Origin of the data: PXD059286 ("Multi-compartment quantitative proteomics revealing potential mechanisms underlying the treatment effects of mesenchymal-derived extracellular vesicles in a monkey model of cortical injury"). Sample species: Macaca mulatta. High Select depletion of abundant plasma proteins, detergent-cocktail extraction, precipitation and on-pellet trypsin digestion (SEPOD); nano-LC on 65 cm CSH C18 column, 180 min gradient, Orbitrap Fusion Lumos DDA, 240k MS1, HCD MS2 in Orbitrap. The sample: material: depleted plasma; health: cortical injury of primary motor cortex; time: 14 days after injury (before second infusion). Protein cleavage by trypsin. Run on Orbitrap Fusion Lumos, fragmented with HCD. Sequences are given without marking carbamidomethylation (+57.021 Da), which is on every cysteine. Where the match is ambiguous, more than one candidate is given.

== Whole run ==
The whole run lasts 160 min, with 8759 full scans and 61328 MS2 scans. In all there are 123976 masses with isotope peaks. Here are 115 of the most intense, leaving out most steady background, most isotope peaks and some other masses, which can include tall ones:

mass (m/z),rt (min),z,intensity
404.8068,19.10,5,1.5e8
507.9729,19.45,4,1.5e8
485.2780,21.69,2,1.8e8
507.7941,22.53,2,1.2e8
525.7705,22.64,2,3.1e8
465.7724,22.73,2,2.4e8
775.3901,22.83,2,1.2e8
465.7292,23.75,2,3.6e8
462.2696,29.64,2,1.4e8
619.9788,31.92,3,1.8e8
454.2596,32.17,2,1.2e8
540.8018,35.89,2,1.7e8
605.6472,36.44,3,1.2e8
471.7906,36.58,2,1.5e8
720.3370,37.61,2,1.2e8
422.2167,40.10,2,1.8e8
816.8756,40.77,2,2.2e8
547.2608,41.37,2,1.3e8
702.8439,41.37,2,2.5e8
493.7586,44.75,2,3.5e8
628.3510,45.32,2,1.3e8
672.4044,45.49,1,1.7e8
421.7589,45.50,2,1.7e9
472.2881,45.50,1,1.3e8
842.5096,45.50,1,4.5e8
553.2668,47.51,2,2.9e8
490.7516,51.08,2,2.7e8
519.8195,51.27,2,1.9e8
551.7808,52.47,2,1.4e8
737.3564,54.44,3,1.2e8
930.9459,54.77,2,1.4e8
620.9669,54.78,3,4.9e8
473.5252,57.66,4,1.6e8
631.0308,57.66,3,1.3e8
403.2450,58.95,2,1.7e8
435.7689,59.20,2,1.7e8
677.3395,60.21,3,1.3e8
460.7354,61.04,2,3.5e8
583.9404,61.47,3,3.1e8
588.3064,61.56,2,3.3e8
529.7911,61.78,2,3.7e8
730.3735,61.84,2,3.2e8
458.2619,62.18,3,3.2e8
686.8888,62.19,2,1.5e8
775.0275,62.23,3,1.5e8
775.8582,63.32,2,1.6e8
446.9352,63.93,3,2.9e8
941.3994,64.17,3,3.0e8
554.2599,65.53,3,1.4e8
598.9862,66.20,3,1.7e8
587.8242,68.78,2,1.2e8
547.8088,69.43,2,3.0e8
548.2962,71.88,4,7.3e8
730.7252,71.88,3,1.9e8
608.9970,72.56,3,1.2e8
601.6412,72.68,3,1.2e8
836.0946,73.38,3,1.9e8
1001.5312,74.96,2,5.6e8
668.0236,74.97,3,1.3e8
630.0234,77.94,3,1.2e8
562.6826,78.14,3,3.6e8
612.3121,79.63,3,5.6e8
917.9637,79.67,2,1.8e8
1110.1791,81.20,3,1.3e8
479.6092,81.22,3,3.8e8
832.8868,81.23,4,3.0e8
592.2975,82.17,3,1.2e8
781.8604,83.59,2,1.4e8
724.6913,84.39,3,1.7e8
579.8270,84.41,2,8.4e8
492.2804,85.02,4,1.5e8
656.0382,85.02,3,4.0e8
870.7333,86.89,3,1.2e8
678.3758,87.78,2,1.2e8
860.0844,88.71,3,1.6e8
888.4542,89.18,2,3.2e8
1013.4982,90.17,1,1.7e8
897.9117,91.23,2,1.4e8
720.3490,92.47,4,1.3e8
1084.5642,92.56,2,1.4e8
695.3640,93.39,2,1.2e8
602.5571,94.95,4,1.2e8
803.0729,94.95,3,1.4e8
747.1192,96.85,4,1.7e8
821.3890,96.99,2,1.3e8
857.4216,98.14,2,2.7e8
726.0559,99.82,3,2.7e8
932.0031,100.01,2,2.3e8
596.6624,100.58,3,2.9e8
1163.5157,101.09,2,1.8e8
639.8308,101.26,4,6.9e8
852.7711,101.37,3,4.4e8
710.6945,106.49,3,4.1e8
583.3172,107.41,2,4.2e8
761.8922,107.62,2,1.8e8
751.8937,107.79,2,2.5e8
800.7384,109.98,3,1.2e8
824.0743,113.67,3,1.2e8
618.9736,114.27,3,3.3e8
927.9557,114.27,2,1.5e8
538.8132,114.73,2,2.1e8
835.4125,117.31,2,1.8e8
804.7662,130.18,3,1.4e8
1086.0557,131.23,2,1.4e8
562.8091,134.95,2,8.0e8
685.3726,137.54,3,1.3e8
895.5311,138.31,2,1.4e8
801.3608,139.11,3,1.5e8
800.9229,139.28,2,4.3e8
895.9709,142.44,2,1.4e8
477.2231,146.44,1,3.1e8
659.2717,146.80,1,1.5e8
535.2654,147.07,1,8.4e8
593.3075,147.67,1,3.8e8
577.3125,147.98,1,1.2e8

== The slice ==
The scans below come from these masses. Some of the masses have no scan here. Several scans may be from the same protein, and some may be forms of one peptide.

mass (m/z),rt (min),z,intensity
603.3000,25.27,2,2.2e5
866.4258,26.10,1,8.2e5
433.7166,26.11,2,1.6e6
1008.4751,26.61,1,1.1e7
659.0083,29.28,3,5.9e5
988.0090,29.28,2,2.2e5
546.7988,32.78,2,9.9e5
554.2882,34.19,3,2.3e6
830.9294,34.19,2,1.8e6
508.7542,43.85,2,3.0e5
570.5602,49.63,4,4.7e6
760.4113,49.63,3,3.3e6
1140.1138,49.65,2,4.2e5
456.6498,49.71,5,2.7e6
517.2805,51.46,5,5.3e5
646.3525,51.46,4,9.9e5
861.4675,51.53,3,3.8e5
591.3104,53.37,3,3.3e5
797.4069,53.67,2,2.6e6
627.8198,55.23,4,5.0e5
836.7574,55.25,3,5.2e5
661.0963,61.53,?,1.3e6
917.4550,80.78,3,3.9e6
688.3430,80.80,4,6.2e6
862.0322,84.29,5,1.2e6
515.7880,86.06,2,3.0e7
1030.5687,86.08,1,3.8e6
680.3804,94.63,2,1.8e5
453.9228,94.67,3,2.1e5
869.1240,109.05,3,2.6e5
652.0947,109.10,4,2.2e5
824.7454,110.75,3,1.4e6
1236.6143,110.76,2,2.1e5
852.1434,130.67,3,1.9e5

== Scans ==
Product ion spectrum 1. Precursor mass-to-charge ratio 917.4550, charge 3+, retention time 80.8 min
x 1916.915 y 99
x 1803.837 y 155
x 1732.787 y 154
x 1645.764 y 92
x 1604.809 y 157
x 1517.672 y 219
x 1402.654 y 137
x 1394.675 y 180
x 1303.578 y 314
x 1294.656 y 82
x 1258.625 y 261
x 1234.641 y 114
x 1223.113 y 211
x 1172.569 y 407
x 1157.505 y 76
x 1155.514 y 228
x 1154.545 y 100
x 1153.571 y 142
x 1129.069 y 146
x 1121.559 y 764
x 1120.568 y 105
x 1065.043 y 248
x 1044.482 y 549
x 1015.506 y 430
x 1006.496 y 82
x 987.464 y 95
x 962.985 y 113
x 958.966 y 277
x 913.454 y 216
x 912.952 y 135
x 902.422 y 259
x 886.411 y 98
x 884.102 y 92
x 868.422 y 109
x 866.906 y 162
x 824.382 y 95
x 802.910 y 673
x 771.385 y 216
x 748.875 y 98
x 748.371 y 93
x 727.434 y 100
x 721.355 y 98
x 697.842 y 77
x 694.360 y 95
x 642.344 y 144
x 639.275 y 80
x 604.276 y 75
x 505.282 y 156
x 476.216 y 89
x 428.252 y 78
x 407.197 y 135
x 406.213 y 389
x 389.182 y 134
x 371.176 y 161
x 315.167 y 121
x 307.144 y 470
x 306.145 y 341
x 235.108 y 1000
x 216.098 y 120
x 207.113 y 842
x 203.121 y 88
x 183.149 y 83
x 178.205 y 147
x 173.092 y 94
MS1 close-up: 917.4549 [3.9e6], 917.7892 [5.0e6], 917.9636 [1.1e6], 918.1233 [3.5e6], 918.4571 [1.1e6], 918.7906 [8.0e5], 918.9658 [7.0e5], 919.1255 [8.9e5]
Peptide: YAATSQVLLASKDVMQGTDEHVVCK 99%
Protein: Ig-like domain-containing protein (EGK_18625, G7MWV9)
Ions assigned: y2 +CK = 307.14; y3 +V = 406.21; y4 +V = 505.28; y5 +H = 642.34; y6 +E = 771.39; y7 +D = 886.41; y8 +T = 987.46; y9 +G = 1044.48; y11 +MQ = 1303.58; y12 +V = 1402.65; y13 +D = 1517.67; y14 +K = 1645.76; y15 +S = 1732.79; y15(2+) = 866.91; y16 +A = 1803.84; y16(2+) = 902.42; y17 +L = 1916.92; y17(2+) = 958.97; y18(2+) +L = 1015.51; y19(2+) +V = 1065.04; y20(2+) +Q = 1129.07; y22(2+) +TS = 1223.11; y23(2+) +A = 1258.63; b2 +YA = 235.11; b3 +A = 306.15; b4 +T = 407.20; b7 +SQV = 721.36; y10-H2O = 1154.55; y10-NH3 = 1155.51; y18-H2O(2+) = 1006.50; y20-NH3(2+) = 1120.57; b4-H2O = 389.18; b5-H2O = 476.22; b6-H2O = 604.28; a2 = 207.11; int AT = 173.09; int SQ = 216.10; int SQV = 315.17; int SQVL = 428.25
Looks chimeric with: VMPICLPSKDYAEVGR (2+), giving y10 = 1121.56; y11 = 1234.64; y12 = 1394.68; y14 = 1604.81

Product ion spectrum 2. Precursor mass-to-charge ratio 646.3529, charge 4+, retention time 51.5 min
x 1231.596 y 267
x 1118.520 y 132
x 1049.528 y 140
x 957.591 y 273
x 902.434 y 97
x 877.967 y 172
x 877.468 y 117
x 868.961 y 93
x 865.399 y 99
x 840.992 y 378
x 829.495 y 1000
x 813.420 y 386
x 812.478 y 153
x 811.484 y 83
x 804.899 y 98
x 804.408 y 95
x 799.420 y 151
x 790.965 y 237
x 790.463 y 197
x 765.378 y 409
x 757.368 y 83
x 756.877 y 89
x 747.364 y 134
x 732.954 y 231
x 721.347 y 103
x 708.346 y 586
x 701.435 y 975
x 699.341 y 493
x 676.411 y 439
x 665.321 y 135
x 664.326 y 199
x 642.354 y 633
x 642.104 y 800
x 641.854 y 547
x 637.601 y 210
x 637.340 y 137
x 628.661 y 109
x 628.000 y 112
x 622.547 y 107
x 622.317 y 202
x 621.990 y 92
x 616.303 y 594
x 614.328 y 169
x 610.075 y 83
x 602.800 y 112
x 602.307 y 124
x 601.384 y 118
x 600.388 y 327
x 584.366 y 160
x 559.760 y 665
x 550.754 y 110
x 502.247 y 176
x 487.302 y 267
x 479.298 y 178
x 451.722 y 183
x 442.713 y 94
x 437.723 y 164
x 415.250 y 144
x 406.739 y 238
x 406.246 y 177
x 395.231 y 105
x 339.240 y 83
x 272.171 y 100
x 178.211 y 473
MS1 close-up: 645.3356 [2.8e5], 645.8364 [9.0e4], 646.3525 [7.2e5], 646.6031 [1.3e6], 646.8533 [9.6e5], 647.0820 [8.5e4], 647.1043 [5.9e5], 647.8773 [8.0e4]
Peptide: FRCTVTHTDLPSPLKQTISRPK 99%
Protein: Ig-like domain-containing protein (EGK_18625, G7MWV9)
Ions assigned: y4 = 487.30; y5 +I = 600.39; y6 +T = 701.44; y7 +Q = 829.50; y7(2+) = 415.25; y8 +K = 957.59; y8(2+) = 479.30; y10(2+) +PL = 584.37; y12(2+) +PS = 676.41; y13(2+) +L = 732.95; y14(2+) +D = 790.46; y15(2+) +T = 840.99; b5 = 664.33; b6 +T = 765.38; b7 +H = 902.43; b7(2+) = 451.72; b8(2+) +T = 502.25; b9 +D = 1118.52; b9(2+) = 559.76; b10 +L = 1231.60; b10(2+) = 616.30; b12(2+) +PS = 708.35; b13(2+) +P = 756.88; b14(2+) +L = 813.42; b15(2+) +K = 877.47; b16(3+) +Q = 628.00; y7-H2O = 811.48; y7-H2O(2+) = 406.25; y7-NH3(2+) = 406.74; b6-H2O = 747.36; b7-H2O(2+) = 442.71; b9-H2O(2+) = 550.75; b12-H2O(2+) = 699.34; b14-H2O(2+) = 804.41; b14-NH3(2+) = 804.90; parent-H2O(4+) = 641.85; parent-NH3(4+) = 642.10; int PLK = 339.24; int LPSP = 395.23; parent-NH3(4+) isotope = 642.35; y14(2+) isotope = 790.97; b15(2+) isotope = 877.97

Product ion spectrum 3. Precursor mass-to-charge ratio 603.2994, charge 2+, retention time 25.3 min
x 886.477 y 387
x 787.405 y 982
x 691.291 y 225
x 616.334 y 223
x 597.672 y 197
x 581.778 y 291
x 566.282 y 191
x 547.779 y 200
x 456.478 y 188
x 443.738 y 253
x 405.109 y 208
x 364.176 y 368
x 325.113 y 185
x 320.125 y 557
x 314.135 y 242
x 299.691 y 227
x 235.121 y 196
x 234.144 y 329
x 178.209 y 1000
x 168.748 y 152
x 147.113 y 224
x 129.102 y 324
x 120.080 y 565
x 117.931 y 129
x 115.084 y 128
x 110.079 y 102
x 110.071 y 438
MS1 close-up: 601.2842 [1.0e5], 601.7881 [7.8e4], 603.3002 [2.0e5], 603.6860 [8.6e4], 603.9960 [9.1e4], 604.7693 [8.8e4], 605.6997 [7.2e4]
Peptide: DGFVGNPRESK 99%
Protein: Ig-like domain-containing protein (EGK_18625, G7MWV9)
Ions assigned: y1 +K = 147.11; y2 +S = 234.14; y5 +PRE = 616.33; y7 +GN = 787.41; y8 +V = 886.48; y8(2+) = 443.74; b3 +DGF = 320.13; y1-H2O = 129.10; F immonium = 120.08

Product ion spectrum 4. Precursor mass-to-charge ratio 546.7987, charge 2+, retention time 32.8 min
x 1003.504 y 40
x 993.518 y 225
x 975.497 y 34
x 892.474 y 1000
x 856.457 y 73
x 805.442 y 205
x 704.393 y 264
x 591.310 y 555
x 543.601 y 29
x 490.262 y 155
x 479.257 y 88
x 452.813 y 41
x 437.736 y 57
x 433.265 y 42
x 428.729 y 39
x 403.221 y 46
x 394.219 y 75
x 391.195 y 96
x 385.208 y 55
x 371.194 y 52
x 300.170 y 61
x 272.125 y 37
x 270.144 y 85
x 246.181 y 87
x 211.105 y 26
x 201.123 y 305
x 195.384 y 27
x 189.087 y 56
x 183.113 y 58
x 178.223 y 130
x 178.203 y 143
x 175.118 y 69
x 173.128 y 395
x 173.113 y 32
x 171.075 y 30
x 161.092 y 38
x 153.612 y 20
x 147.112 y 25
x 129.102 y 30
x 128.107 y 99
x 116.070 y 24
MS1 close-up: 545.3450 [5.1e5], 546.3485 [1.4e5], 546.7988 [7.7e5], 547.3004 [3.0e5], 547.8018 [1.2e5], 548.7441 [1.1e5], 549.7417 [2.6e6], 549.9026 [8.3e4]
Peptide: VTSTLTVSER 99%
Protein: Ig-like domain-containing protein (EGK_18625, G7MWV9)
Ions assigned: y1 +R = 175.12; y3 +SE = 391.20; y4 +V = 490.26; y5 +T = 591.31; y6 +L = 704.39; y7 +T = 805.44; y7(2+) = 403.22; y8 +S = 892.47; y9 +T = 993.52; b2 +VT = 201.12; y7-H2O(2+) = 394.22; y8-H2O(2+) = 437.74; b2-H2O = 183.11; b3-H2O = 270.14; b4-H2O = 371.19; a2 = 173.13; int TS-CO = 161.09; int TS-H2O = 171.08; int TS = 189.09

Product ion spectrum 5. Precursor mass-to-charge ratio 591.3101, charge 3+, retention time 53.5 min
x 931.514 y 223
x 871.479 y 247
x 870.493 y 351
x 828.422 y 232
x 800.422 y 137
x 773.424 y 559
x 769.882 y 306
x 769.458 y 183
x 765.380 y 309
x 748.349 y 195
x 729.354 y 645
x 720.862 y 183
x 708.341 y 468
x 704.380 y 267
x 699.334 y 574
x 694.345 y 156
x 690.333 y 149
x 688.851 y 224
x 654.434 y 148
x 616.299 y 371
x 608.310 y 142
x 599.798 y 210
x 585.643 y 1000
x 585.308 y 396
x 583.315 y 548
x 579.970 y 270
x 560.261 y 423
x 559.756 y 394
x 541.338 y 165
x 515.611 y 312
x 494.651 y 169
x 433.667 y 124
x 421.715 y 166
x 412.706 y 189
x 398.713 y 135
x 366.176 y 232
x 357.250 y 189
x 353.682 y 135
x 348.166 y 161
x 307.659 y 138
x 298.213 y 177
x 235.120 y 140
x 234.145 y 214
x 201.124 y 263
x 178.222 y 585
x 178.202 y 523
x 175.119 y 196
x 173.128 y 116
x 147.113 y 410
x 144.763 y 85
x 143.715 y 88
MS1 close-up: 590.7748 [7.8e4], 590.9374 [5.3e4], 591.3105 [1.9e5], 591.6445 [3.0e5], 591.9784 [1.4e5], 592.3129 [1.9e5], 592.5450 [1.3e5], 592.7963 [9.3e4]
Relative to scan 2, the neutral mass is about 810.47 Da lighter. The peaks in common include that scan's b9(2+), b10(2+) and b12(2+). Shifted by that mass: scan 2's y8 to 147.11 (y1 here).
Peptide: FRCTVTHTDLPSPLK 99%
Protein: Ig-like domain-containing protein (EGK_18625, G7MWV9)
Ions assigned: y1 +K = 147.11; y3 +PL = 357.25; y5 +PS = 541.34; y8 +TDL = 870.49; b9(2+) = 559.76; b10(2+) +L = 616.30; b12(2+) +PS = 708.34; b6-NH3 = 748.35; b12-H2O(2+) = 699.33; parent-H2O(3+) = 585.31; b9(2+) isotope = 560.26

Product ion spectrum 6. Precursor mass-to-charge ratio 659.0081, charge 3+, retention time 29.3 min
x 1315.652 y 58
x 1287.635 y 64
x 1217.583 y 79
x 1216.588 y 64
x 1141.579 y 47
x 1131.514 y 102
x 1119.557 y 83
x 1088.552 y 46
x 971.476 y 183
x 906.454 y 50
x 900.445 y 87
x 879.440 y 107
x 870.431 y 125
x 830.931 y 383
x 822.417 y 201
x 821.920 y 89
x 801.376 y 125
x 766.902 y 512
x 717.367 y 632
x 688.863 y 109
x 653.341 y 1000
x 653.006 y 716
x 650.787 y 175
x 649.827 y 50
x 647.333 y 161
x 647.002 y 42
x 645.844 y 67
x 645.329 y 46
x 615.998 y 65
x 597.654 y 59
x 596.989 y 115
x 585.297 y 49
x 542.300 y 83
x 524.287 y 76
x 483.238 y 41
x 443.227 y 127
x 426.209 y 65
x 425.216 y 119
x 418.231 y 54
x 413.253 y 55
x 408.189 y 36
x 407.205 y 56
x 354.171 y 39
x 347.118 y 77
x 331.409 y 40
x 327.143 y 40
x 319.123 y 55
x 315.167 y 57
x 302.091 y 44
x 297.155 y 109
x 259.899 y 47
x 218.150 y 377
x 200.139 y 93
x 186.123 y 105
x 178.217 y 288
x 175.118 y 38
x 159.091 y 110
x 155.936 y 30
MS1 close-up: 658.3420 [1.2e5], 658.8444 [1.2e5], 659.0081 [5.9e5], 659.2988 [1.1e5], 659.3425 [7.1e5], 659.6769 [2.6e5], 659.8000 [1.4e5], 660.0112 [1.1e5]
Peptide: EGKQVGSGITTDRVEAEAK 90%
Protein: Ig-like domain-containing protein (EGK_18625, G7MWV9)
Ions assigned: y2 +AK = 218.15; y4 +AE = 418.23; y10 = 1119.56; y13(2+) +SGI = 688.86; y14(2+) +G = 717.37; y15(2+) +V = 766.90; y16(2+) +Q = 830.93; y17(3+) +K = 596.99; y18(3+) +G = 616.00; b3 +EGK = 315.17; b4 +Q = 443.23; b5 +V = 542.30; b17(2+) = 879.44; y2-H2O = 200.14; y8-NH3 = 900.45; y16-H2O(2+) = 821.92; y16-NH3(2+) = 822.42; b3-H2O = 297.16; b4-H2O = 425.22; b5-H2O = 524.29; b17-H2O(2+) = 870.43; parent-H2O(3+) = 653.01; parent-NH3(3+) = 653.34; int GK = 186.12; int GKQV = 413.25

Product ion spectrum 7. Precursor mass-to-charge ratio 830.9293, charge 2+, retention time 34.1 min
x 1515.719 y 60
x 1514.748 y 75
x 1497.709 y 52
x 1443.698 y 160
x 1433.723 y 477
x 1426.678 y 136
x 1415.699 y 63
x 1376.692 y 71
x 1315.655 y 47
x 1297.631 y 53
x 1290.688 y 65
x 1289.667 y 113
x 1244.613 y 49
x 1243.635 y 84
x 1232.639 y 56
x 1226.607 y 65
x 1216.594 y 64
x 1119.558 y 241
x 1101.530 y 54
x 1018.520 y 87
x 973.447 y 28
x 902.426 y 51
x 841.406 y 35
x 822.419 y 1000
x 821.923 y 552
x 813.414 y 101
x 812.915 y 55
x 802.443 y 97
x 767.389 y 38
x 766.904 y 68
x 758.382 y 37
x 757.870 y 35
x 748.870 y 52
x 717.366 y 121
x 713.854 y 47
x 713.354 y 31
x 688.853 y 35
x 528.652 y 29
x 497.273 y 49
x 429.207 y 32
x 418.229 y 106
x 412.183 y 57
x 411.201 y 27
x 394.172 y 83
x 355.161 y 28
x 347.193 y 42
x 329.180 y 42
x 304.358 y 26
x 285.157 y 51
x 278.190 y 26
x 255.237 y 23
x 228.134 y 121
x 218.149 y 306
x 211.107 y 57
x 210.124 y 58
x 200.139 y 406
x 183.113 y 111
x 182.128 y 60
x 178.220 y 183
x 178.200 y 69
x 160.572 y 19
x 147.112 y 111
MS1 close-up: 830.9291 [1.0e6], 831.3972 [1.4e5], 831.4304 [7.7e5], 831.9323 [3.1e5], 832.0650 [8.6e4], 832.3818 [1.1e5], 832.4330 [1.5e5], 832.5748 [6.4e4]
Relative to scan 6, the neutral mass is about 314.16 Da lighter. The peaks in common include that scan's y2, y4, y10, y13(2+), y14(2+) and y15(2+).
Peptide: QVGSGITTDRVEAEAK 99%
Protein: Ig-like domain-containing protein (EGK_18625, G7MWV9)
Ions assigned: y1 +K = 147.11; y2 +A = 218.15; y3 +E = 347.19; y4 +A = 418.23; y7 +RVE = 802.44; y9 +TD = 1018.52; y10 +T = 1119.56; y11 +I = 1232.64; y12 +G = 1289.67; y13 +S = 1376.69; y13(2+) = 688.85; y14 +G = 1433.72; y14(2+) = 717.37; y15(2+) +V = 766.90; b2 +QV = 228.13; b3 +G = 285.16; b5 +SG = 429.21; b12 = 1243.64; b14 +AE = 1443.70; b15 +A = 1514.75; b15(2+) = 757.87; y3-H2O = 329.18; y14-H2O = 1415.70; y15-NH3(2+) = 758.38; b2-H2O = 210.12; b2-NH3 = 211.11; b4-NH3 = 355.16; b5-H2O = 411.20; b5-NH3 = 412.18; b9-H2O = 841.41; b12-NH3 = 1226.61; b13-NH3 = 1297.63; b14-NH3 = 1426.68; b14-H2O(2+) = 713.35; b14-NH3(2+) = 713.85; b15-NH3 = 1497.71; b15-H2O(2+) = 748.87; a2 = 200.14; parent-H2O(2+) = 821.92; parent-NH3(2+) = 822.42

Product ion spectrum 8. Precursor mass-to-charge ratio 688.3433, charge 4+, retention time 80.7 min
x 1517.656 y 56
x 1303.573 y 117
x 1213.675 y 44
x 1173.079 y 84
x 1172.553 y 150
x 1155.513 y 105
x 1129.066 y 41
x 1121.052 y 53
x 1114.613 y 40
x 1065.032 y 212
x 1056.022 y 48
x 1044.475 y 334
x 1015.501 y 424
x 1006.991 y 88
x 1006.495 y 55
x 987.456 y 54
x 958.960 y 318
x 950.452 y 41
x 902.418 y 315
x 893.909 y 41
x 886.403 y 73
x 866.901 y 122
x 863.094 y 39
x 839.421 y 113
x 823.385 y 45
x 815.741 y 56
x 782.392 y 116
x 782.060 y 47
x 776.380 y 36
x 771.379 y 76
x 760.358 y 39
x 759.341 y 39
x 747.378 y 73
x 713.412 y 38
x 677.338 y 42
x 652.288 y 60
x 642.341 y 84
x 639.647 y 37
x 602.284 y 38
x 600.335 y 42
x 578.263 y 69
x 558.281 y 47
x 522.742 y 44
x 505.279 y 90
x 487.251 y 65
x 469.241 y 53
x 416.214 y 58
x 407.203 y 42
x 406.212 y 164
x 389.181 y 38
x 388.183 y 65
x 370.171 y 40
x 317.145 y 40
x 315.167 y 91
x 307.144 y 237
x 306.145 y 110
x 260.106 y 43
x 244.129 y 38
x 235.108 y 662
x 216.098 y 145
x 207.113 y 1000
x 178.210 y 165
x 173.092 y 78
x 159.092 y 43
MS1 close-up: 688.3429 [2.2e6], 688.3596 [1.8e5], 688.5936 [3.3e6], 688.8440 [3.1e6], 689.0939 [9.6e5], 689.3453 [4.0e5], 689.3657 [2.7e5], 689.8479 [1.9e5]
The same neutral mass as scan 1, in a different charge state and at about the same time. The peaks in common include scan 1's y11, y13, y15(2+), y16(2+), y17(2+), y18(2+), y19(2+) and y20(2+).
Peptide: YAATSQVLLASKDVMQGTDEHVVCK 99%
Protein: Ig-like domain-containing protein (EGK_18625, G7MWV9)
Ions assigned: y2 +CK = 307.14; y3 +V = 406.21; y4 +V = 505.28; y5 +H = 642.34; y6 +E = 771.38; y7 +D = 886.40; y8 +T = 987.46; y9 +G = 1044.48; y9(2+) = 522.74; y10 +Q = 1172.55; y11 +M = 1303.57; y11(2+) = 652.29; y13 +DV = 1517.66; y13(2+) = 759.34; y14(2+) +K = 823.39; y15(2+) +S = 866.90; y15(3+) = 578.26; y16(2+) +A = 902.42; y17(2+) +L = 958.96; y17(3+) = 639.65; y18(2+) +L = 1015.50; y18(3+) = 677.34; y19(2+) +V = 1065.03; y20(2+) +Q = 1129.07; y21(3+) +S = 782.06; y22(3+) +T = 815.74; y23(3+) +A = 839.42; y24(3+) +A = 863.09; b2 +YA = 235.11; b3 +A = 306.15; b22(2+) = 1173.08; b22(3+) = 782.39; y10-NH3 = 1155.51; y16-NH3(2+) = 893.91; y17-NH3(2+) = 950.45; y18-H2O(2+) = 1006.50; y18-NH3(2+) = 1006.99; y19-H2O(2+) = 1056.02; b4-H2O = 389.18; a2 = 207.11; int AT = 173.09; int SQ = 216.10; int KD = 244.13; int MQ = 260.11; int SQV = 315.17; int TSQ = 317.15; int ATSQ = 388.18; int TSQV = 416.21

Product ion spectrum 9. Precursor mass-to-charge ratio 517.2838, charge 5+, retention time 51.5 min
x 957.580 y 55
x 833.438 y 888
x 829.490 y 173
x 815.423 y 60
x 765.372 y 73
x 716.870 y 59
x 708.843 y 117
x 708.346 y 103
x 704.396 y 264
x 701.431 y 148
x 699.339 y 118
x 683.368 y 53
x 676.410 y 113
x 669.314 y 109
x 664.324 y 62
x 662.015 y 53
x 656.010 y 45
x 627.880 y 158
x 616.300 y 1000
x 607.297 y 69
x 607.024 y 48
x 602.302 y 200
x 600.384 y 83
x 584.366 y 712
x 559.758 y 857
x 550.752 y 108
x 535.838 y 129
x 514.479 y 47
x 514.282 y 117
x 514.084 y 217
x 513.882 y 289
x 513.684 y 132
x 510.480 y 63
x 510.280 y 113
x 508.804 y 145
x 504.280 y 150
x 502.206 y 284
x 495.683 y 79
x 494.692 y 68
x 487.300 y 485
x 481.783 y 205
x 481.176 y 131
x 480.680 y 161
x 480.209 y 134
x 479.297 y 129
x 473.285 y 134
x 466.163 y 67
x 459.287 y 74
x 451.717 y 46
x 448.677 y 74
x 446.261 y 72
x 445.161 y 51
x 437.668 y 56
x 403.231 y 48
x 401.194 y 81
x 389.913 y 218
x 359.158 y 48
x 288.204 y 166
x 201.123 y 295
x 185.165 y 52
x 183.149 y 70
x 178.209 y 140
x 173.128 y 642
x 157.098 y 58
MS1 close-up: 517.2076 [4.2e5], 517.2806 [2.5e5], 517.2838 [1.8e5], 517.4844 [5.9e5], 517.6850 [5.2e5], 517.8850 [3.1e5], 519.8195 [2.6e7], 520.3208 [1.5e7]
The same neutral mass as scan 2, in a different charge state and at about the same time. The peaks in common include that scan's y4, y5, y6, y7, y8, y8(2+), y10(2+) and y12(2+).
Peptide: FRCTVTHTDLPSPLKQTISRPK 99%
Protein: Ig-like domain-containing protein (EGK_18625, G7MWV9)
Ions assigned: y4 = 487.30; y5 +I = 600.38; y6 +T = 701.43; y7 +Q = 829.49; y8 +K = 957.58; y8(2+) = 479.30; y9(2+) +L = 535.84; y10(2+) +P = 584.37; y10(3+) = 389.91; y11(2+) +S = 627.88; y12(2+) +P = 676.41; b5 = 664.32; b6 +T = 765.37; b7(2+) +H = 451.72; b9(2+) +TD = 559.76; b10(2+) +L = 616.30; b12(2+) +PS = 708.35; b9-H2O(2+) = 550.75; b10-H2O(2+) = 607.30; b12-H2O(2+) = 699.34; parent-H2O(5+) = 513.68; parent-NH3(5+) = 513.88; int TV-CO = 173.13; int TV = 201.12; parent-NH3(5+) isotope = 514.08; parent-NH3(5+) 2nd isotope = 514.28; parent-NH3(5+) 3rd isotope = 514.48; b12(2+) isotope = 708.84

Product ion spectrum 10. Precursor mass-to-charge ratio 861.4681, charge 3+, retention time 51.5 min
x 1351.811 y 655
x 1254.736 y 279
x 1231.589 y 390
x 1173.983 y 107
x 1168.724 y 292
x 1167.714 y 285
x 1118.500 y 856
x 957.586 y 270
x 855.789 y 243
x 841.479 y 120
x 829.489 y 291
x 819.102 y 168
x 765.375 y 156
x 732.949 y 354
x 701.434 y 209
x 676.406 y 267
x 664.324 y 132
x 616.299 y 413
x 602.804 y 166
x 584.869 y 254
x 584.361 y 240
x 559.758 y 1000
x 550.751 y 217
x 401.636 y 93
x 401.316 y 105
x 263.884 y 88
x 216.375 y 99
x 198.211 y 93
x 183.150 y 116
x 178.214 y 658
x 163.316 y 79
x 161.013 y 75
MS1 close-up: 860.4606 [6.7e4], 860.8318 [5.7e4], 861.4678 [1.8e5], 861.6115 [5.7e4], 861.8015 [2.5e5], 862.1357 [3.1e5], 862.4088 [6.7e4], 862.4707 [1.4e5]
The same neutral mass as scan 2, in a different charge state and at about the same time. Recurring here: scan 2's b10, b10(2+), y6, y7, y8, y10(2+), y12(2+) and y13(2+).
Peptide: FRCTVTHTDLPSPLKQTISRPK 90%
Protein: Ig-like domain-containing protein (EGK_18625, G7MWV9)
Ions assigned: y6 = 701.43; y7 +Q = 829.49; y8 +K = 957.59; y10 +PL = 1167.71; y10(2+) = 584.36; y11 +S = 1254.74; y12 +P = 1351.81; y12(2+) = 676.41; y13(2+) +L = 732.95; b5 = 664.32; b6 +T = 765.38; b9 +HTD = 1118.50; b9(2+) = 559.76; b10 +L = 1231.59; b10(2+) = 616.30; b9-H2O(2+) = 550.75; parent-NH3(3+) = 855.79; y10 isotope = 1168.72

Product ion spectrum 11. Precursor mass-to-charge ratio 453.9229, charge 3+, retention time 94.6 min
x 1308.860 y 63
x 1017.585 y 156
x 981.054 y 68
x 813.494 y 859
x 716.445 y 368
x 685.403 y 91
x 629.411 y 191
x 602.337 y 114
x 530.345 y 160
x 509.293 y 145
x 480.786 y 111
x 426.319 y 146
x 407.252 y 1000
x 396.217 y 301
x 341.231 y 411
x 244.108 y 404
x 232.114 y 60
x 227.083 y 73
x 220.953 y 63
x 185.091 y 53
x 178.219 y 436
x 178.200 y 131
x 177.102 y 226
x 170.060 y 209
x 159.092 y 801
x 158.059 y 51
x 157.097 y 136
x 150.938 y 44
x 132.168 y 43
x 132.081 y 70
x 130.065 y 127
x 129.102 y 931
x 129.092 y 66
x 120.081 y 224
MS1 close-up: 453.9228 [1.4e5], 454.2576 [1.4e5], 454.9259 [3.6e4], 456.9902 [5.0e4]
Peptide: GVWGFPSVLRGGK 99%
Protein: Ig-like domain-containing protein (EGK_18625, G7MWV9)
Ions assigned: y5 = 530.35; y6 +V = 629.41; y7 +S = 716.45; y8 +P = 813.49; y8(2+) = 407.25; y9(2+) +F = 480.79; y10 +G = 1017.59; y10(2+) = 509.29; y11(2+) +W = 602.34; b2 +GV = 157.10; a2 = 129.10; int PS = 185.09; int WG = 244.11; F immonium = 120.08; W immonium = 159.09

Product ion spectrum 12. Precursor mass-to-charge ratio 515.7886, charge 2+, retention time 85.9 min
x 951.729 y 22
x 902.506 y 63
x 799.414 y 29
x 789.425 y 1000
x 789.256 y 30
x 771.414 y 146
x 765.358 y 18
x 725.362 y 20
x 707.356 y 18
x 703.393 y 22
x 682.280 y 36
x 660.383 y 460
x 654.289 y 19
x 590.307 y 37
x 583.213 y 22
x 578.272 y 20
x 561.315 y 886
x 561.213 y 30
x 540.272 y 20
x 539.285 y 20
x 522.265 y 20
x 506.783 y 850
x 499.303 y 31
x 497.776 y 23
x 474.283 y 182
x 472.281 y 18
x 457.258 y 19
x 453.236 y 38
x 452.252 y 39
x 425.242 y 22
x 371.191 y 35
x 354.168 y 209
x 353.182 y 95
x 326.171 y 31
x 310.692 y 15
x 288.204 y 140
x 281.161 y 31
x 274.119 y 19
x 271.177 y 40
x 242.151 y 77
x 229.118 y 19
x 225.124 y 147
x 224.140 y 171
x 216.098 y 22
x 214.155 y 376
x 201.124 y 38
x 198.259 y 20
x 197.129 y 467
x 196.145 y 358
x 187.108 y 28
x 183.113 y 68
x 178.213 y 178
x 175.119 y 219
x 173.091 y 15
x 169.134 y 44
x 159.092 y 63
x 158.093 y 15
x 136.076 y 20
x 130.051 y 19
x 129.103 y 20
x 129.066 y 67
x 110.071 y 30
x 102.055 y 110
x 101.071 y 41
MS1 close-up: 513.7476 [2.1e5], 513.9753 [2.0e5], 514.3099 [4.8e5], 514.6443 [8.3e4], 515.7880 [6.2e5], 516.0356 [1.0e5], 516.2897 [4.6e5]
Peptide: QIEVSWLR 99%
Protein: Ig-like domain-containing protein (EGK_18625, G7MWV9)
Ions assigned: y1 +R = 175.12; y2 +L = 288.20; y3 +W = 474.28; y4 +S = 561.32; y4(2+) = 281.16; y5 +V = 660.38; y6 +E = 789.43; y7 +I = 902.51; b2 +QI = 242.15; b3 +E = 371.19; y1-NH3 = 158.09; y2-NH3 = 271.18; y3-NH3 = 457.26; y6-H2O = 771.41; b2-H2O = 224.14; b2-NH3 = 225.12; b3-H2O = 353.18; b3-NH3 = 354.17; b4-H2O = 452.25; b4-NH3 = 453.24; b5-H2O = 539.29; b5-NH3 = 540.27; b6-H2O = 725.36; a1 = 101.07; a2 = 214.16; parent-H2O(2+) = 506.78; int VS = 187.11; int EV-CO = 201.12; int EV = 229.12; int SW = 274.12; E immonium = 102.06; W immonium = 159.09

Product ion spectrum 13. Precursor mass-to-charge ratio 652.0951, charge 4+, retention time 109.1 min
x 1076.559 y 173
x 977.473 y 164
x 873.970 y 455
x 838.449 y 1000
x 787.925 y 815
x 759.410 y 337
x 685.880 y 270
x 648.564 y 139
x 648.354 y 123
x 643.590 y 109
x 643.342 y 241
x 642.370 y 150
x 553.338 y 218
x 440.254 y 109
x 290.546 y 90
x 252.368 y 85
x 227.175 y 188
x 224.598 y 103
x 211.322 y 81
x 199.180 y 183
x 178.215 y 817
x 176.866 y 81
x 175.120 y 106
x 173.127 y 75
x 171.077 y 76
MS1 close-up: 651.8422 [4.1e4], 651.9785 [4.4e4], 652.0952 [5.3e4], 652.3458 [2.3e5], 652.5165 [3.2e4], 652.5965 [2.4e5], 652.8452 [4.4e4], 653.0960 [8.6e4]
Peptide: ESKLICQATGFSPRQIEVSWLR 90%
Protein: Ig-like domain-containing protein (EGK_18625, G7MWV9)
Ions assigned: y1 +R = 175.12; y10(2+) = 642.37; y11(2+) +S = 685.88; y12(2+) +F = 759.41; y13(2+) +G = 787.93; y14(2+) +T = 838.45; y15(2+) +A = 873.97; b4-H2O = 440.25; b5-H2O = 553.34; int LI-CO = 199.18; int LI = 227.18

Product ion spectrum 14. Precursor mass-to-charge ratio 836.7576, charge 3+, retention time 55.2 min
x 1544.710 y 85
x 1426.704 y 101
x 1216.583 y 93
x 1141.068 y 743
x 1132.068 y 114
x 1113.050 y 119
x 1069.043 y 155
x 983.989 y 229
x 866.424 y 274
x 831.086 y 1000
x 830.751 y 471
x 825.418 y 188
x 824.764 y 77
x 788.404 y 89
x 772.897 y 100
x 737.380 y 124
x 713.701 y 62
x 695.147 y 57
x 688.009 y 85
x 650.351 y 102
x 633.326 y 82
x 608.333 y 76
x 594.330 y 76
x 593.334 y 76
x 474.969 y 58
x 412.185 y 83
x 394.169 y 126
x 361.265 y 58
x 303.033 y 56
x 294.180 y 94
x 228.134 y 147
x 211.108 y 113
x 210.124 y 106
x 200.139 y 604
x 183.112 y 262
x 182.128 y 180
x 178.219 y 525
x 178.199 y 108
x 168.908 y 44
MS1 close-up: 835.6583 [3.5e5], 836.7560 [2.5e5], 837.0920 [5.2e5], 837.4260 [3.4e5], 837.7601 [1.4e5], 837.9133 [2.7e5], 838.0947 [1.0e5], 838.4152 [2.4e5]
Peptide: QVGSGITTDRVEAEAKESGPTTFK 90%
Protein: Ig-like domain-containing protein (EGK_18625, G7MWV9)
Ions assigned: y2 +FK = 294.18; y5 +PTT = 593.33; y6 +G = 650.35; y7 +S = 737.38; y8 +E = 866.42; y12(2+) = 633.33; y18(2+) = 983.99; y20(2+) +GI = 1069.04; y22(2+) +GS = 1141.07; b2 +QV = 228.13; y22-H2O(2+) = 1132.07; b2-H2O = 210.12; b2-NH3 = 211.11; b5-NH3 = 412.19; a2 = 200.14; parent-H2O(3+) = 830.75; parent-NH3(3+) = 831.09

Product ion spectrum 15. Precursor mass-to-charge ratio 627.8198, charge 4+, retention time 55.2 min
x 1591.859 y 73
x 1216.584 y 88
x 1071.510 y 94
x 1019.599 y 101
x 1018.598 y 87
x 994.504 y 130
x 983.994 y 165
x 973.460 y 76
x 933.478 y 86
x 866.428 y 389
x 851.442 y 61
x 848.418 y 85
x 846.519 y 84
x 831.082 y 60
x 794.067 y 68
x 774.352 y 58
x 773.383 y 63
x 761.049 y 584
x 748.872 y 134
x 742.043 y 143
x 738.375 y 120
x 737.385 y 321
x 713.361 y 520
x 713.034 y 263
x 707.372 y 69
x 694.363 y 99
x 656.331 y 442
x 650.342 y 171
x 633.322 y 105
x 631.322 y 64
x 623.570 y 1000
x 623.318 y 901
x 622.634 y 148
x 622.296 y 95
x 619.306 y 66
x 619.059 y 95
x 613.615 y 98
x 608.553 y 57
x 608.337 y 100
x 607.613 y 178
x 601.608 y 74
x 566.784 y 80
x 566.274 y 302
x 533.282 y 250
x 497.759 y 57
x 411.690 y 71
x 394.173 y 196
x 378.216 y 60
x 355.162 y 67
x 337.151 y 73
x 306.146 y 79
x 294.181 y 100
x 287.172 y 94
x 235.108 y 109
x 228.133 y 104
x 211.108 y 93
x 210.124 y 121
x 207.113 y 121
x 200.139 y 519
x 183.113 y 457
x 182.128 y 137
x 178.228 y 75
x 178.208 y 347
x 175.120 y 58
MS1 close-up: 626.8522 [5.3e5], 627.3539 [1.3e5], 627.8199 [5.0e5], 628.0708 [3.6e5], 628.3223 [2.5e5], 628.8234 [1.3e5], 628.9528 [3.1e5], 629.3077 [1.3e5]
The same neutral mass as scan 14, at another charge and at about the same time. Shared peaks include that scan's b2, y2, y6, y7, y8, y12(2+) and y18(2+).
Peptide: QVGSGITTDRVEAEAKESGPTTFK 99%
Protein: Ig-like domain-containing protein (EGK_18625, G7MWV9)
Ions assigned: y2 +FK = 294.18; y6 = 650.34; y7 +S = 737.39; y8 +E = 866.43; y9 +K = 994.50; y9(2+) = 497.76; y10(2+) +A = 533.28; y12(2+) +AE = 633.32; y17(2+) = 933.48; y18(2+) +T = 983.99; y18(3+) = 656.33; y20(3+) +GI = 713.03; y21(3+) +S = 742.04; y22(3+) +G = 761.05; y23(3+) +V = 794.07; b2 +QV = 228.13; y8-H2O = 848.42; y14-H2O(2+) = 738.38; b2-H2O = 210.12; b2-NH3 = 211.11; b4-NH3 = 355.16; b14-H2O(2+) = 713.36; b15-H2O(2+) = 748.87; a2 = 200.14; parent-H2O(4+) = 623.32; parent-NH3(4+) = 623.57

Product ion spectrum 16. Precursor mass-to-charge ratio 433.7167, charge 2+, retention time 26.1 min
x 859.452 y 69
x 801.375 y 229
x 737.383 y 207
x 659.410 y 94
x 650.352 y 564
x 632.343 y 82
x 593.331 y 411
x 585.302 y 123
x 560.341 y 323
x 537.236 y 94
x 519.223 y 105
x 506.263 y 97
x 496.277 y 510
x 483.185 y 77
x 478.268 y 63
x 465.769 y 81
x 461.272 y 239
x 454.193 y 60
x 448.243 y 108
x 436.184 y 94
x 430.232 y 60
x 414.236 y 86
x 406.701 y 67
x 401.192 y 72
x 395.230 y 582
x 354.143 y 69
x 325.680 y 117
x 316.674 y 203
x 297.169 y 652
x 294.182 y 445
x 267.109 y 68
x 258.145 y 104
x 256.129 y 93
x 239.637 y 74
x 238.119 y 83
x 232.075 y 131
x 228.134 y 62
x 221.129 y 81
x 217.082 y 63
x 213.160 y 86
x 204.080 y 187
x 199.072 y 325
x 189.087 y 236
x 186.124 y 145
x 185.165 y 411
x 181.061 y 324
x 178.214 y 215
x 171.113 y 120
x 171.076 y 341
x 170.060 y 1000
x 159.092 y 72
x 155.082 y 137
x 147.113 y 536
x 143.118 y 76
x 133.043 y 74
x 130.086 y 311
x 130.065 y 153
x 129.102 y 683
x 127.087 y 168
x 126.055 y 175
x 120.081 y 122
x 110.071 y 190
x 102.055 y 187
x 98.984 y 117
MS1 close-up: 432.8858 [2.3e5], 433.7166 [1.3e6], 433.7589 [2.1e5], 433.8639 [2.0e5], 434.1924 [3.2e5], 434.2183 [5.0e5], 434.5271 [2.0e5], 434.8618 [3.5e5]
Against scan 15, this peptide measures about 1641.83 Da lighter. Recurring here: scan 15's y2, y6 and y7.
Peptide: ESGPTTFK 99%
Protein: Ig-like domain-containing protein (EGK_18625, G7MWV9)
Ions assigned: y1 +K = 147.11; y2 +F = 294.18; y3 +T = 395.23; y4 +T = 496.28; y5 +P = 593.33; y5(2+) = 297.17; y6 +G = 650.35; y6(2+) = 325.68; y7 +S = 737.38; b2 +ES = 217.08; y1-H2O = 129.10; y1-NH3 = 130.09; y4-H2O = 478.27; y4-H2O(2+) = 239.64; y6-H2O = 632.34; y6-H2O(2+) = 316.67; b2-H2O = 199.07; b5-H2O = 454.19; a1 = 102.06; a2 = 189.09; int GP-CO = 127.09; int GP = 155.08; int GPT-H2O = 238.12; int GPT = 256.13; F immonium = 120.08

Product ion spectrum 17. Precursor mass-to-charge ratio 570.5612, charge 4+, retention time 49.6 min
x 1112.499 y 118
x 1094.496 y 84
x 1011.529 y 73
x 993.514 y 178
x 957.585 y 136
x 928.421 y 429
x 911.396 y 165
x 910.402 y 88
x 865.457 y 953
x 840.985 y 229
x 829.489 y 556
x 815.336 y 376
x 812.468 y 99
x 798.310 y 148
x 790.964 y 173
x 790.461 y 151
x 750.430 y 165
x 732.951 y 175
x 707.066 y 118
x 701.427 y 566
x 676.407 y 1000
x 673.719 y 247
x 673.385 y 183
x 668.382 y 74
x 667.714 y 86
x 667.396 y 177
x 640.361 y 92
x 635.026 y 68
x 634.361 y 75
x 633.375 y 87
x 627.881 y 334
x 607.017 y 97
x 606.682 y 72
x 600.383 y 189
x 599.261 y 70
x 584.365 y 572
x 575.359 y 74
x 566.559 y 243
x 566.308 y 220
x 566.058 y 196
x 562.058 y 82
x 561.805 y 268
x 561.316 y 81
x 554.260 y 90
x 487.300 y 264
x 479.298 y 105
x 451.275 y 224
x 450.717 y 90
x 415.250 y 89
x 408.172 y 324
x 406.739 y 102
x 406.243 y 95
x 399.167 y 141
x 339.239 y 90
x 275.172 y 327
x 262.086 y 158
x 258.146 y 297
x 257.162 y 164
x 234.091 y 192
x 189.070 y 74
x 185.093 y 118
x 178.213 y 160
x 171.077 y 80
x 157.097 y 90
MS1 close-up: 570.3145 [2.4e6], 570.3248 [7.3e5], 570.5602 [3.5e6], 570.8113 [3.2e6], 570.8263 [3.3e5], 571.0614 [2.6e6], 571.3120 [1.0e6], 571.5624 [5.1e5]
Relative to scan 10, the neutral mass is about 303.17 Da lighter. Shared peaks include scan 10's y6, y7, y8, y10(2+), y12(2+) and y13(2+). Shifted by that mass, divided by the ion's charge: that scan's b9 to 815.34 (b7 here), b9(2+) to 408.17 (b7(2+) here), b10 to 928.42 (b8 here).
Peptide: CTVTHTDLPSPLKQTISRPK 99%
Protein: Ig-like domain-containing protein (EGK_18625, G7MWV9)
Ions assigned: y4 = 487.30; y5 +I = 600.38; y6 +T = 701.43; y7 +Q = 829.49; y7(2+) = 415.25; y8 +K = 957.59; y8(2+) = 479.30; y10(2+) +PL = 584.37; y11(2+) +S = 627.88; y12(2+) +P = 676.41; y12(3+) = 451.28; y13(2+) +L = 732.95; y14(2+) +D = 790.46; y15(2+) +T = 840.99; y16(3+) +H = 606.68; y17(3+) +T = 640.36; y18(3+) +V = 673.39; y19(3+) +T = 707.07; b2 +CT = 262.09; b5 +VTH = 599.26; b7 +TD = 815.34; b7(2+) = 408.17; b8 +L = 928.42; b10 +PS = 1112.50; y7-NH3 = 812.47; y7-H2O(2+) = 406.24; y7-NH3(2+) = 406.74; y10-H2O(2+) = 575.36; y12-H2O(2+) = 667.40; b7-H2O(2+) = 399.17; b8-H2O = 910.40; b10-H2O = 1094.50; a2 = 234.09; parent-H2O(4+) = 566.06; parent-NH3(4+) = 566.31; int PS-CO = 157.10; int PS = 185.09; int KQ = 257.16; int PLK = 339.24; parent-NH3(4+) isotope = 566.56; y16(3+) isotope = 607.02; y18(3+) isotope = 673.72; y14(2+) isotope = 790.96

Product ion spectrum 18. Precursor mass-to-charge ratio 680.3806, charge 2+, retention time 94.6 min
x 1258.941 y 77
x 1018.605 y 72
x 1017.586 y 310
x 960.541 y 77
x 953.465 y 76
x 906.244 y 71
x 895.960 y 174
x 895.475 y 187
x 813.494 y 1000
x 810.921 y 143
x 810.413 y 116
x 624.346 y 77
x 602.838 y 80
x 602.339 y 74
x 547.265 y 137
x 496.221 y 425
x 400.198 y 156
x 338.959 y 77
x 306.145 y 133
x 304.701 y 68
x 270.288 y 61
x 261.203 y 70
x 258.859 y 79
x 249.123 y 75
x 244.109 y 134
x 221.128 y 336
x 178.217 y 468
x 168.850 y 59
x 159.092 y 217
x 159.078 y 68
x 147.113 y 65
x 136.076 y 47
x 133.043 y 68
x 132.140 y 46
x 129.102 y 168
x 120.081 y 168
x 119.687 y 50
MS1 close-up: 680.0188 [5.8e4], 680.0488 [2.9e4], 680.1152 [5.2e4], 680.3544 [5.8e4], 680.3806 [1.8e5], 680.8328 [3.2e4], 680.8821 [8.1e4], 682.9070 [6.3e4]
Same neutral mass as scan 11, in a different charge state and at about the same time. The peaks in common include that scan's y8, y10 and y11(2+).
Peptide: GVWGFPSVLRGGK 90%
Protein: Ig-like domain-containing protein (EGK_18625, G7MWV9)
Ions assigned: y1 +K = 147.11; y8 = 813.49; y10 +GF = 1017.59; y11(2+) +W = 602.34; b4 = 400.20; b5 +F = 547.27; a2 = 129.10; int WG = 244.11; F immonium = 120.08; W immonium = 159.09; y11(2+) isotope = 602.84

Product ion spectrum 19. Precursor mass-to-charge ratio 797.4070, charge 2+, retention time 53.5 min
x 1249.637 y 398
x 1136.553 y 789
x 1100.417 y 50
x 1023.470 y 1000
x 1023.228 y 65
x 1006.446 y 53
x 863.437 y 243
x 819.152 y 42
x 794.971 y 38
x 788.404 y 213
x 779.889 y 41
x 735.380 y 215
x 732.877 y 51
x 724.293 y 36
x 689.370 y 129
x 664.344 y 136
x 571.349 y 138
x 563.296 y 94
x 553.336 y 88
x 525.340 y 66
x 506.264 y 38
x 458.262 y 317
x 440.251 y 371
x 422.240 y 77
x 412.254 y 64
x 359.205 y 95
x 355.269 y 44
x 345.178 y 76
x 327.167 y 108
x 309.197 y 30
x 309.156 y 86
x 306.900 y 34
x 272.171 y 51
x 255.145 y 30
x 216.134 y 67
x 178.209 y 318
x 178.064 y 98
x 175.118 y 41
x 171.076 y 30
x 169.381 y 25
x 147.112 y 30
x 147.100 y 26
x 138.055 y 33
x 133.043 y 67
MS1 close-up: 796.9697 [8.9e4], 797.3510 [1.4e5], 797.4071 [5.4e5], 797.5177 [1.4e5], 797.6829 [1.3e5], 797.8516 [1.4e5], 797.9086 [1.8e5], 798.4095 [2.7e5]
Peptide: ESKLICQATGFSPR 99%
Protein: Ig-like domain-containing protein (EGK_18625, G7MWV9)
Ions assigned: y1 +R = 175.12; y2 +P = 272.17; y3 +S = 359.21; y5 +GF = 563.30; y6 +T = 664.34; y7 +A = 735.38; y8 +Q = 863.44; y9 +C = 1023.47; y10 +I = 1136.55; y11 +L = 1249.64; y12(2+) +K = 689.37; y13(2+) +S = 732.88; b3 +ESK = 345.18; b4 +L = 458.26; b5 +I = 571.35; y2-NH3 = 255.15; y9-NH3 = 1006.45; b3-H2O = 327.17; b4-H2O = 440.25; b5-H2O = 553.34; parent-H2O(2+) = 788.40; int SK = 216.13; int KLI = 355.27; C(cam) immonium = 133.04

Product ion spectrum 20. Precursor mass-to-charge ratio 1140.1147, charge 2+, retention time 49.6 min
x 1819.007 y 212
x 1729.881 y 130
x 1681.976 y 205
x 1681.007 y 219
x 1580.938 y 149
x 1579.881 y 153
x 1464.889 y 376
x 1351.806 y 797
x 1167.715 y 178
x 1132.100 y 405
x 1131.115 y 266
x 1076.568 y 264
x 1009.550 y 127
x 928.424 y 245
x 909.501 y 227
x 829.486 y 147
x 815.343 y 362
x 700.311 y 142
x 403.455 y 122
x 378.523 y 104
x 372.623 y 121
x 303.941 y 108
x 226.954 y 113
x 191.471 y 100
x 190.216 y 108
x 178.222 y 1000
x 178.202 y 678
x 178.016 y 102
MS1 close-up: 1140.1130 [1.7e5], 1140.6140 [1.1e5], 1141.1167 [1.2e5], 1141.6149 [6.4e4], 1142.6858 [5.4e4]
Same neutral mass as scan 17, at another charge and at about the same time. Shared peaks include that scan's b7, b8 and y7.
Peptide: CTVTHTDLPSPLKQTISRPK 90%
Protein: Ig-like domain-containing protein (EGK_18625, G7MWV9)
Ions assigned: y7 = 829.49; y10 +PLK = 1167.72; y12 +PS = 1351.81; y13 +L = 1464.89; y16(2+) +HTD = 909.50; b6 = 700.31; b7 +D = 815.34; b8 +L = 928.42; parent-H2O(2+) = 1131.12

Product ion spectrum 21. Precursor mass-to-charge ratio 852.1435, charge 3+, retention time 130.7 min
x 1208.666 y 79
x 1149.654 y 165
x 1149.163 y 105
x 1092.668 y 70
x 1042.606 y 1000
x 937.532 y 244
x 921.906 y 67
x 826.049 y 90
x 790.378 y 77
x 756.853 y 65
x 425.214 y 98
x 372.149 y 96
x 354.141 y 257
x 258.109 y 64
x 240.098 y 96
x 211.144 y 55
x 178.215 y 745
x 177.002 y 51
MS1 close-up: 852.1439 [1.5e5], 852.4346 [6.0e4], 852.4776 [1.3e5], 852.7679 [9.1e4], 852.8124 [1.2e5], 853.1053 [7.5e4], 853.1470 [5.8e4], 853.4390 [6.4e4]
Peptide: EQNVPLPVLAERPPNVSVFVPPR 60%
Protein: Ig-like domain-containing protein (EGK_18625, G7MWV9), if the peptide is right
Ions assigned: y11 = 1208.67; y17(2+) = 937.53; y19(2+) +PL = 1042.61; y21(2+) +NV = 1149.16; b2 +EQ = 258.11; b3 +N = 372.15; b2-H2O = 240.10; b3-H2O = 354.14; int PL = 211.14; y21(2+) isotope = 1149.65

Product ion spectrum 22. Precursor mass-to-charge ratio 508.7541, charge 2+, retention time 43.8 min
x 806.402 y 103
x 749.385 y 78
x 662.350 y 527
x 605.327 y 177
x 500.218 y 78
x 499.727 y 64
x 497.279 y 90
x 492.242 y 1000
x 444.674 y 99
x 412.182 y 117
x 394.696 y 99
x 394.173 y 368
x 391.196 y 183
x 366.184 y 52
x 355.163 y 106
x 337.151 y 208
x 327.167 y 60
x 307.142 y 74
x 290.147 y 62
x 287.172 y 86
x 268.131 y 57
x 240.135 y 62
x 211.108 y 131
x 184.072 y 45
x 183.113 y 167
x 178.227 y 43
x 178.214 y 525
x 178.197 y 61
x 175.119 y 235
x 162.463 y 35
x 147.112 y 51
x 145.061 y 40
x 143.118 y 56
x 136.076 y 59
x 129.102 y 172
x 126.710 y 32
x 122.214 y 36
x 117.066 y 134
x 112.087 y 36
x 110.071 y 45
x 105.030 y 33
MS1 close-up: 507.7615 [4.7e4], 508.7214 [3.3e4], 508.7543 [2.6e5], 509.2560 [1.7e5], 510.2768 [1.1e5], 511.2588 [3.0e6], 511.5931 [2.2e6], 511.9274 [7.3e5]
Peptide: (pyro)-QVGSGITTDR 99%
Protein: Ig-like domain-containing protein (EGK_18625, G7MWV9)
Ions assigned: y1 +R = 175.12; y2 +D = 290.15; y3 +T = 391.20; y4 +T = 492.24; y5 +I = 605.33; y6 +G = 662.35; y7 +S = 749.39; y8 +G = 806.40; b2 +(pyro)-QV = 211.11; b3 +G = 268.13; b4 +S = 355.16; b5 +G = 412.18; y8-H2O(2+) = 394.70; b4-H2O = 337.15; b5-H2O = 394.17; a2 = 183.11; a3 = 240.14; a4 = 327.17; int GS-CO = 117.07; int GS = 145.06; R-NH3 immonium = 112.09

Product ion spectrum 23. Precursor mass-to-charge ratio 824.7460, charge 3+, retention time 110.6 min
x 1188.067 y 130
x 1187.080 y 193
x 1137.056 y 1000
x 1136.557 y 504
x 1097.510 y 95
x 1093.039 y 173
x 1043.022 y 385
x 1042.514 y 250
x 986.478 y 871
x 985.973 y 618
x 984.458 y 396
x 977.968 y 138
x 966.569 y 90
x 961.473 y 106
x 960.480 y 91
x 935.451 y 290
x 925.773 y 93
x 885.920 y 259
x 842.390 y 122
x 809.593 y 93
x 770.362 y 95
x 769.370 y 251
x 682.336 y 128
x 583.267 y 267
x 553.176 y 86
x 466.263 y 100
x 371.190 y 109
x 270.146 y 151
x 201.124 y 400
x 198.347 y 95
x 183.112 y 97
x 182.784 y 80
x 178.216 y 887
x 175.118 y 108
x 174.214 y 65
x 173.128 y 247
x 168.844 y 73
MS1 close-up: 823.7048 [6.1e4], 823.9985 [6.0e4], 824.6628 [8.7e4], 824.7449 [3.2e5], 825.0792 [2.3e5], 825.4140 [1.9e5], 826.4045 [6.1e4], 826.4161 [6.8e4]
Compared with scan 4, this peptide measures about 1379.63 Da heavier. The peaks in common include scan 4's b2 and y1. Moved by the same mass, divided by the ion's charge: scan 4's y7(2+) to 1093.04 (y18(2+) here).
Peptide: VTSTLTVSERDWLSQSVFTCR 99%
Protein: Ig-like domain-containing protein (EGK_18625, G7MWV9)
Ions assigned: y1 +R = 175.12; y4 +FTC = 583.27; y5 +V = 682.34; y6 +S = 769.37; y8 +SQ = 984.46; y14(2+) = 885.92; y15(2+) +V = 935.45; y16(2+) +T = 985.97; y17(2+) +L = 1042.51; y18(2+) +T = 1093.04; y19(2+) +S = 1136.56; y20(2+) +T = 1187.08; b2 +VT = 201.12; b2-H2O = 183.11; b3-H2O = 270.15; b4-H2O = 371.19; a2 = 173.13; y16(2+) isotope = 986.48; y17(2+) isotope = 1043.02; y19(2+) isotope = 1137.06

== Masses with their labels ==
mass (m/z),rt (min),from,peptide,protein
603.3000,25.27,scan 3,DGFVGNPRESK,Ig-like domain-containing protein (G7MWV9)
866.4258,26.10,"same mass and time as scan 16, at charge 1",ESGPTTFK,Ig-like domain-containing protein (G7MWV9)
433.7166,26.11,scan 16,ESGPTTFK,Ig-like domain-containing protein (G7MWV9)
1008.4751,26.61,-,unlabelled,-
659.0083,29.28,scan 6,EGKQVGSGITTDRVEAEAK,Ig-like domain-containing protein (G7MWV9)
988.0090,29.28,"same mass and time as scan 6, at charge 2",EGKQVGSGITTDRVEAEAK,Ig-like domain-containing protein (G7MWV9)
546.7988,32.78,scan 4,VTSTLTVSER,Ig-like domain-containing protein (G7MWV9)
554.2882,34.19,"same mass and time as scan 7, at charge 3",QVGSGITTDRVEAEAK,Ig-like domain-containing protein (G7MWV9)
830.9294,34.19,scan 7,QVGSGITTDRVEAEAK,Ig-like domain-containing protein (G7MWV9)
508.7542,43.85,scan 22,(pyro)-QVGSGITTDR,Ig-like domain-containing protein (G7MWV9)
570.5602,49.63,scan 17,CTVTHTDLPSPLKQTISRPK,Ig-like domain-containing protein (G7MWV9)
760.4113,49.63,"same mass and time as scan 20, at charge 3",CTVTHTDLPSPLKQTISRPK,Ig-like domain-containing protein (G7MWV9)
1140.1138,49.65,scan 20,CTVTHTDLPSPLKQTISRPK,Ig-like domain-containing protein (G7MWV9)
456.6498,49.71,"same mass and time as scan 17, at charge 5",CTVTHTDLPSPLKQTISRPK,Ig-like domain-containing protein (G7MWV9)
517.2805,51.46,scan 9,FRCTVTHTDLPSPLKQTISRPK,Ig-like domain-containing protein (G7MWV9)
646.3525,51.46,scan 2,FRCTVTHTDLPSPLKQTISRPK,Ig-like domain-containing protein (G7MWV9)
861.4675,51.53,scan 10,FRCTVTHTDLPSPLKQTISRPK,Ig-like domain-containing protein (G7MWV9)
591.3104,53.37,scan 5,FRCTVTHTDLPSPLK,Ig-like domain-containing protein (G7MWV9)
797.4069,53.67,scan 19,ESKLICQATGFSPR,Ig-like domain-containing protein (G7MWV9)
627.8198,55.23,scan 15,QVGSGITTDRVEAEAKESGPTTFK,Ig-like domain-containing protein (G7MWV9)
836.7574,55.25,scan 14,QVGSGITTDRVEAEAKESGPTTFK,Ig-like domain-containing protein (G7MWV9)
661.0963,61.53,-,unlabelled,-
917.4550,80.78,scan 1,YAATSQVLLASKDVMQGTDEHVVCK,Ig-like domain-containing protein (G7MWV9)
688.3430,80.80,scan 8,YAATSQVLLASKDVMQGTDEHVVCK,Ig-like domain-containing protein (G7MWV9)
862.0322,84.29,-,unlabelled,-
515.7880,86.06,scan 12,QIEVSWLR,Ig-like domain-containing protein (G7MWV9)
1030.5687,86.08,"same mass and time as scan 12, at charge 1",QIEVSWLR,Ig-like domain-containing protein (G7MWV9)
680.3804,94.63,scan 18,GVWGFPSVLRGGK,Ig-like domain-containing protein (G7MWV9)
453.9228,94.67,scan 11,GVWGFPSVLRGGK,Ig-like domain-containing protein (G7MWV9)
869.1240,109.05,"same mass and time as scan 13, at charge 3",ESKLICQATGFSPRQIEVSWLR,Ig-like domain-containing protein (G7MWV9)
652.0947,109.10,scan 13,ESKLICQATGFSPRQIEVSWLR,Ig-like domain-containing protein (G7MWV9)
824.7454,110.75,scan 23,VTSTLTVSERDWLSQSVFTCR,Ig-like domain-containing protein (G7MWV9)
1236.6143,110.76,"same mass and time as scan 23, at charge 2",VTSTLTVSERDWLSQSVFTCR,Ig-like domain-containing protein (G7MWV9)
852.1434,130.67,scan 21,EQNVPLPVLAERPPNVSVFVPPR (uncertain),"Ig-like domain-containing protein (G7MWV9), if the peptide is right"

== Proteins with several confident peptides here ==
- Scans 1, 2, 3, 4, 5, 6, 7, 8, 9, 10, 11, 12, 13, 14, 15, 16, 17, 18, 19, 20, 22 and 23: 16 peptides of Ig-like domain-containing protein (EGK_18625, G7MWV9). These scans cover residues 199-236, 268-345 and 448-469 of its 600 residues. Scan 21 may belong here too.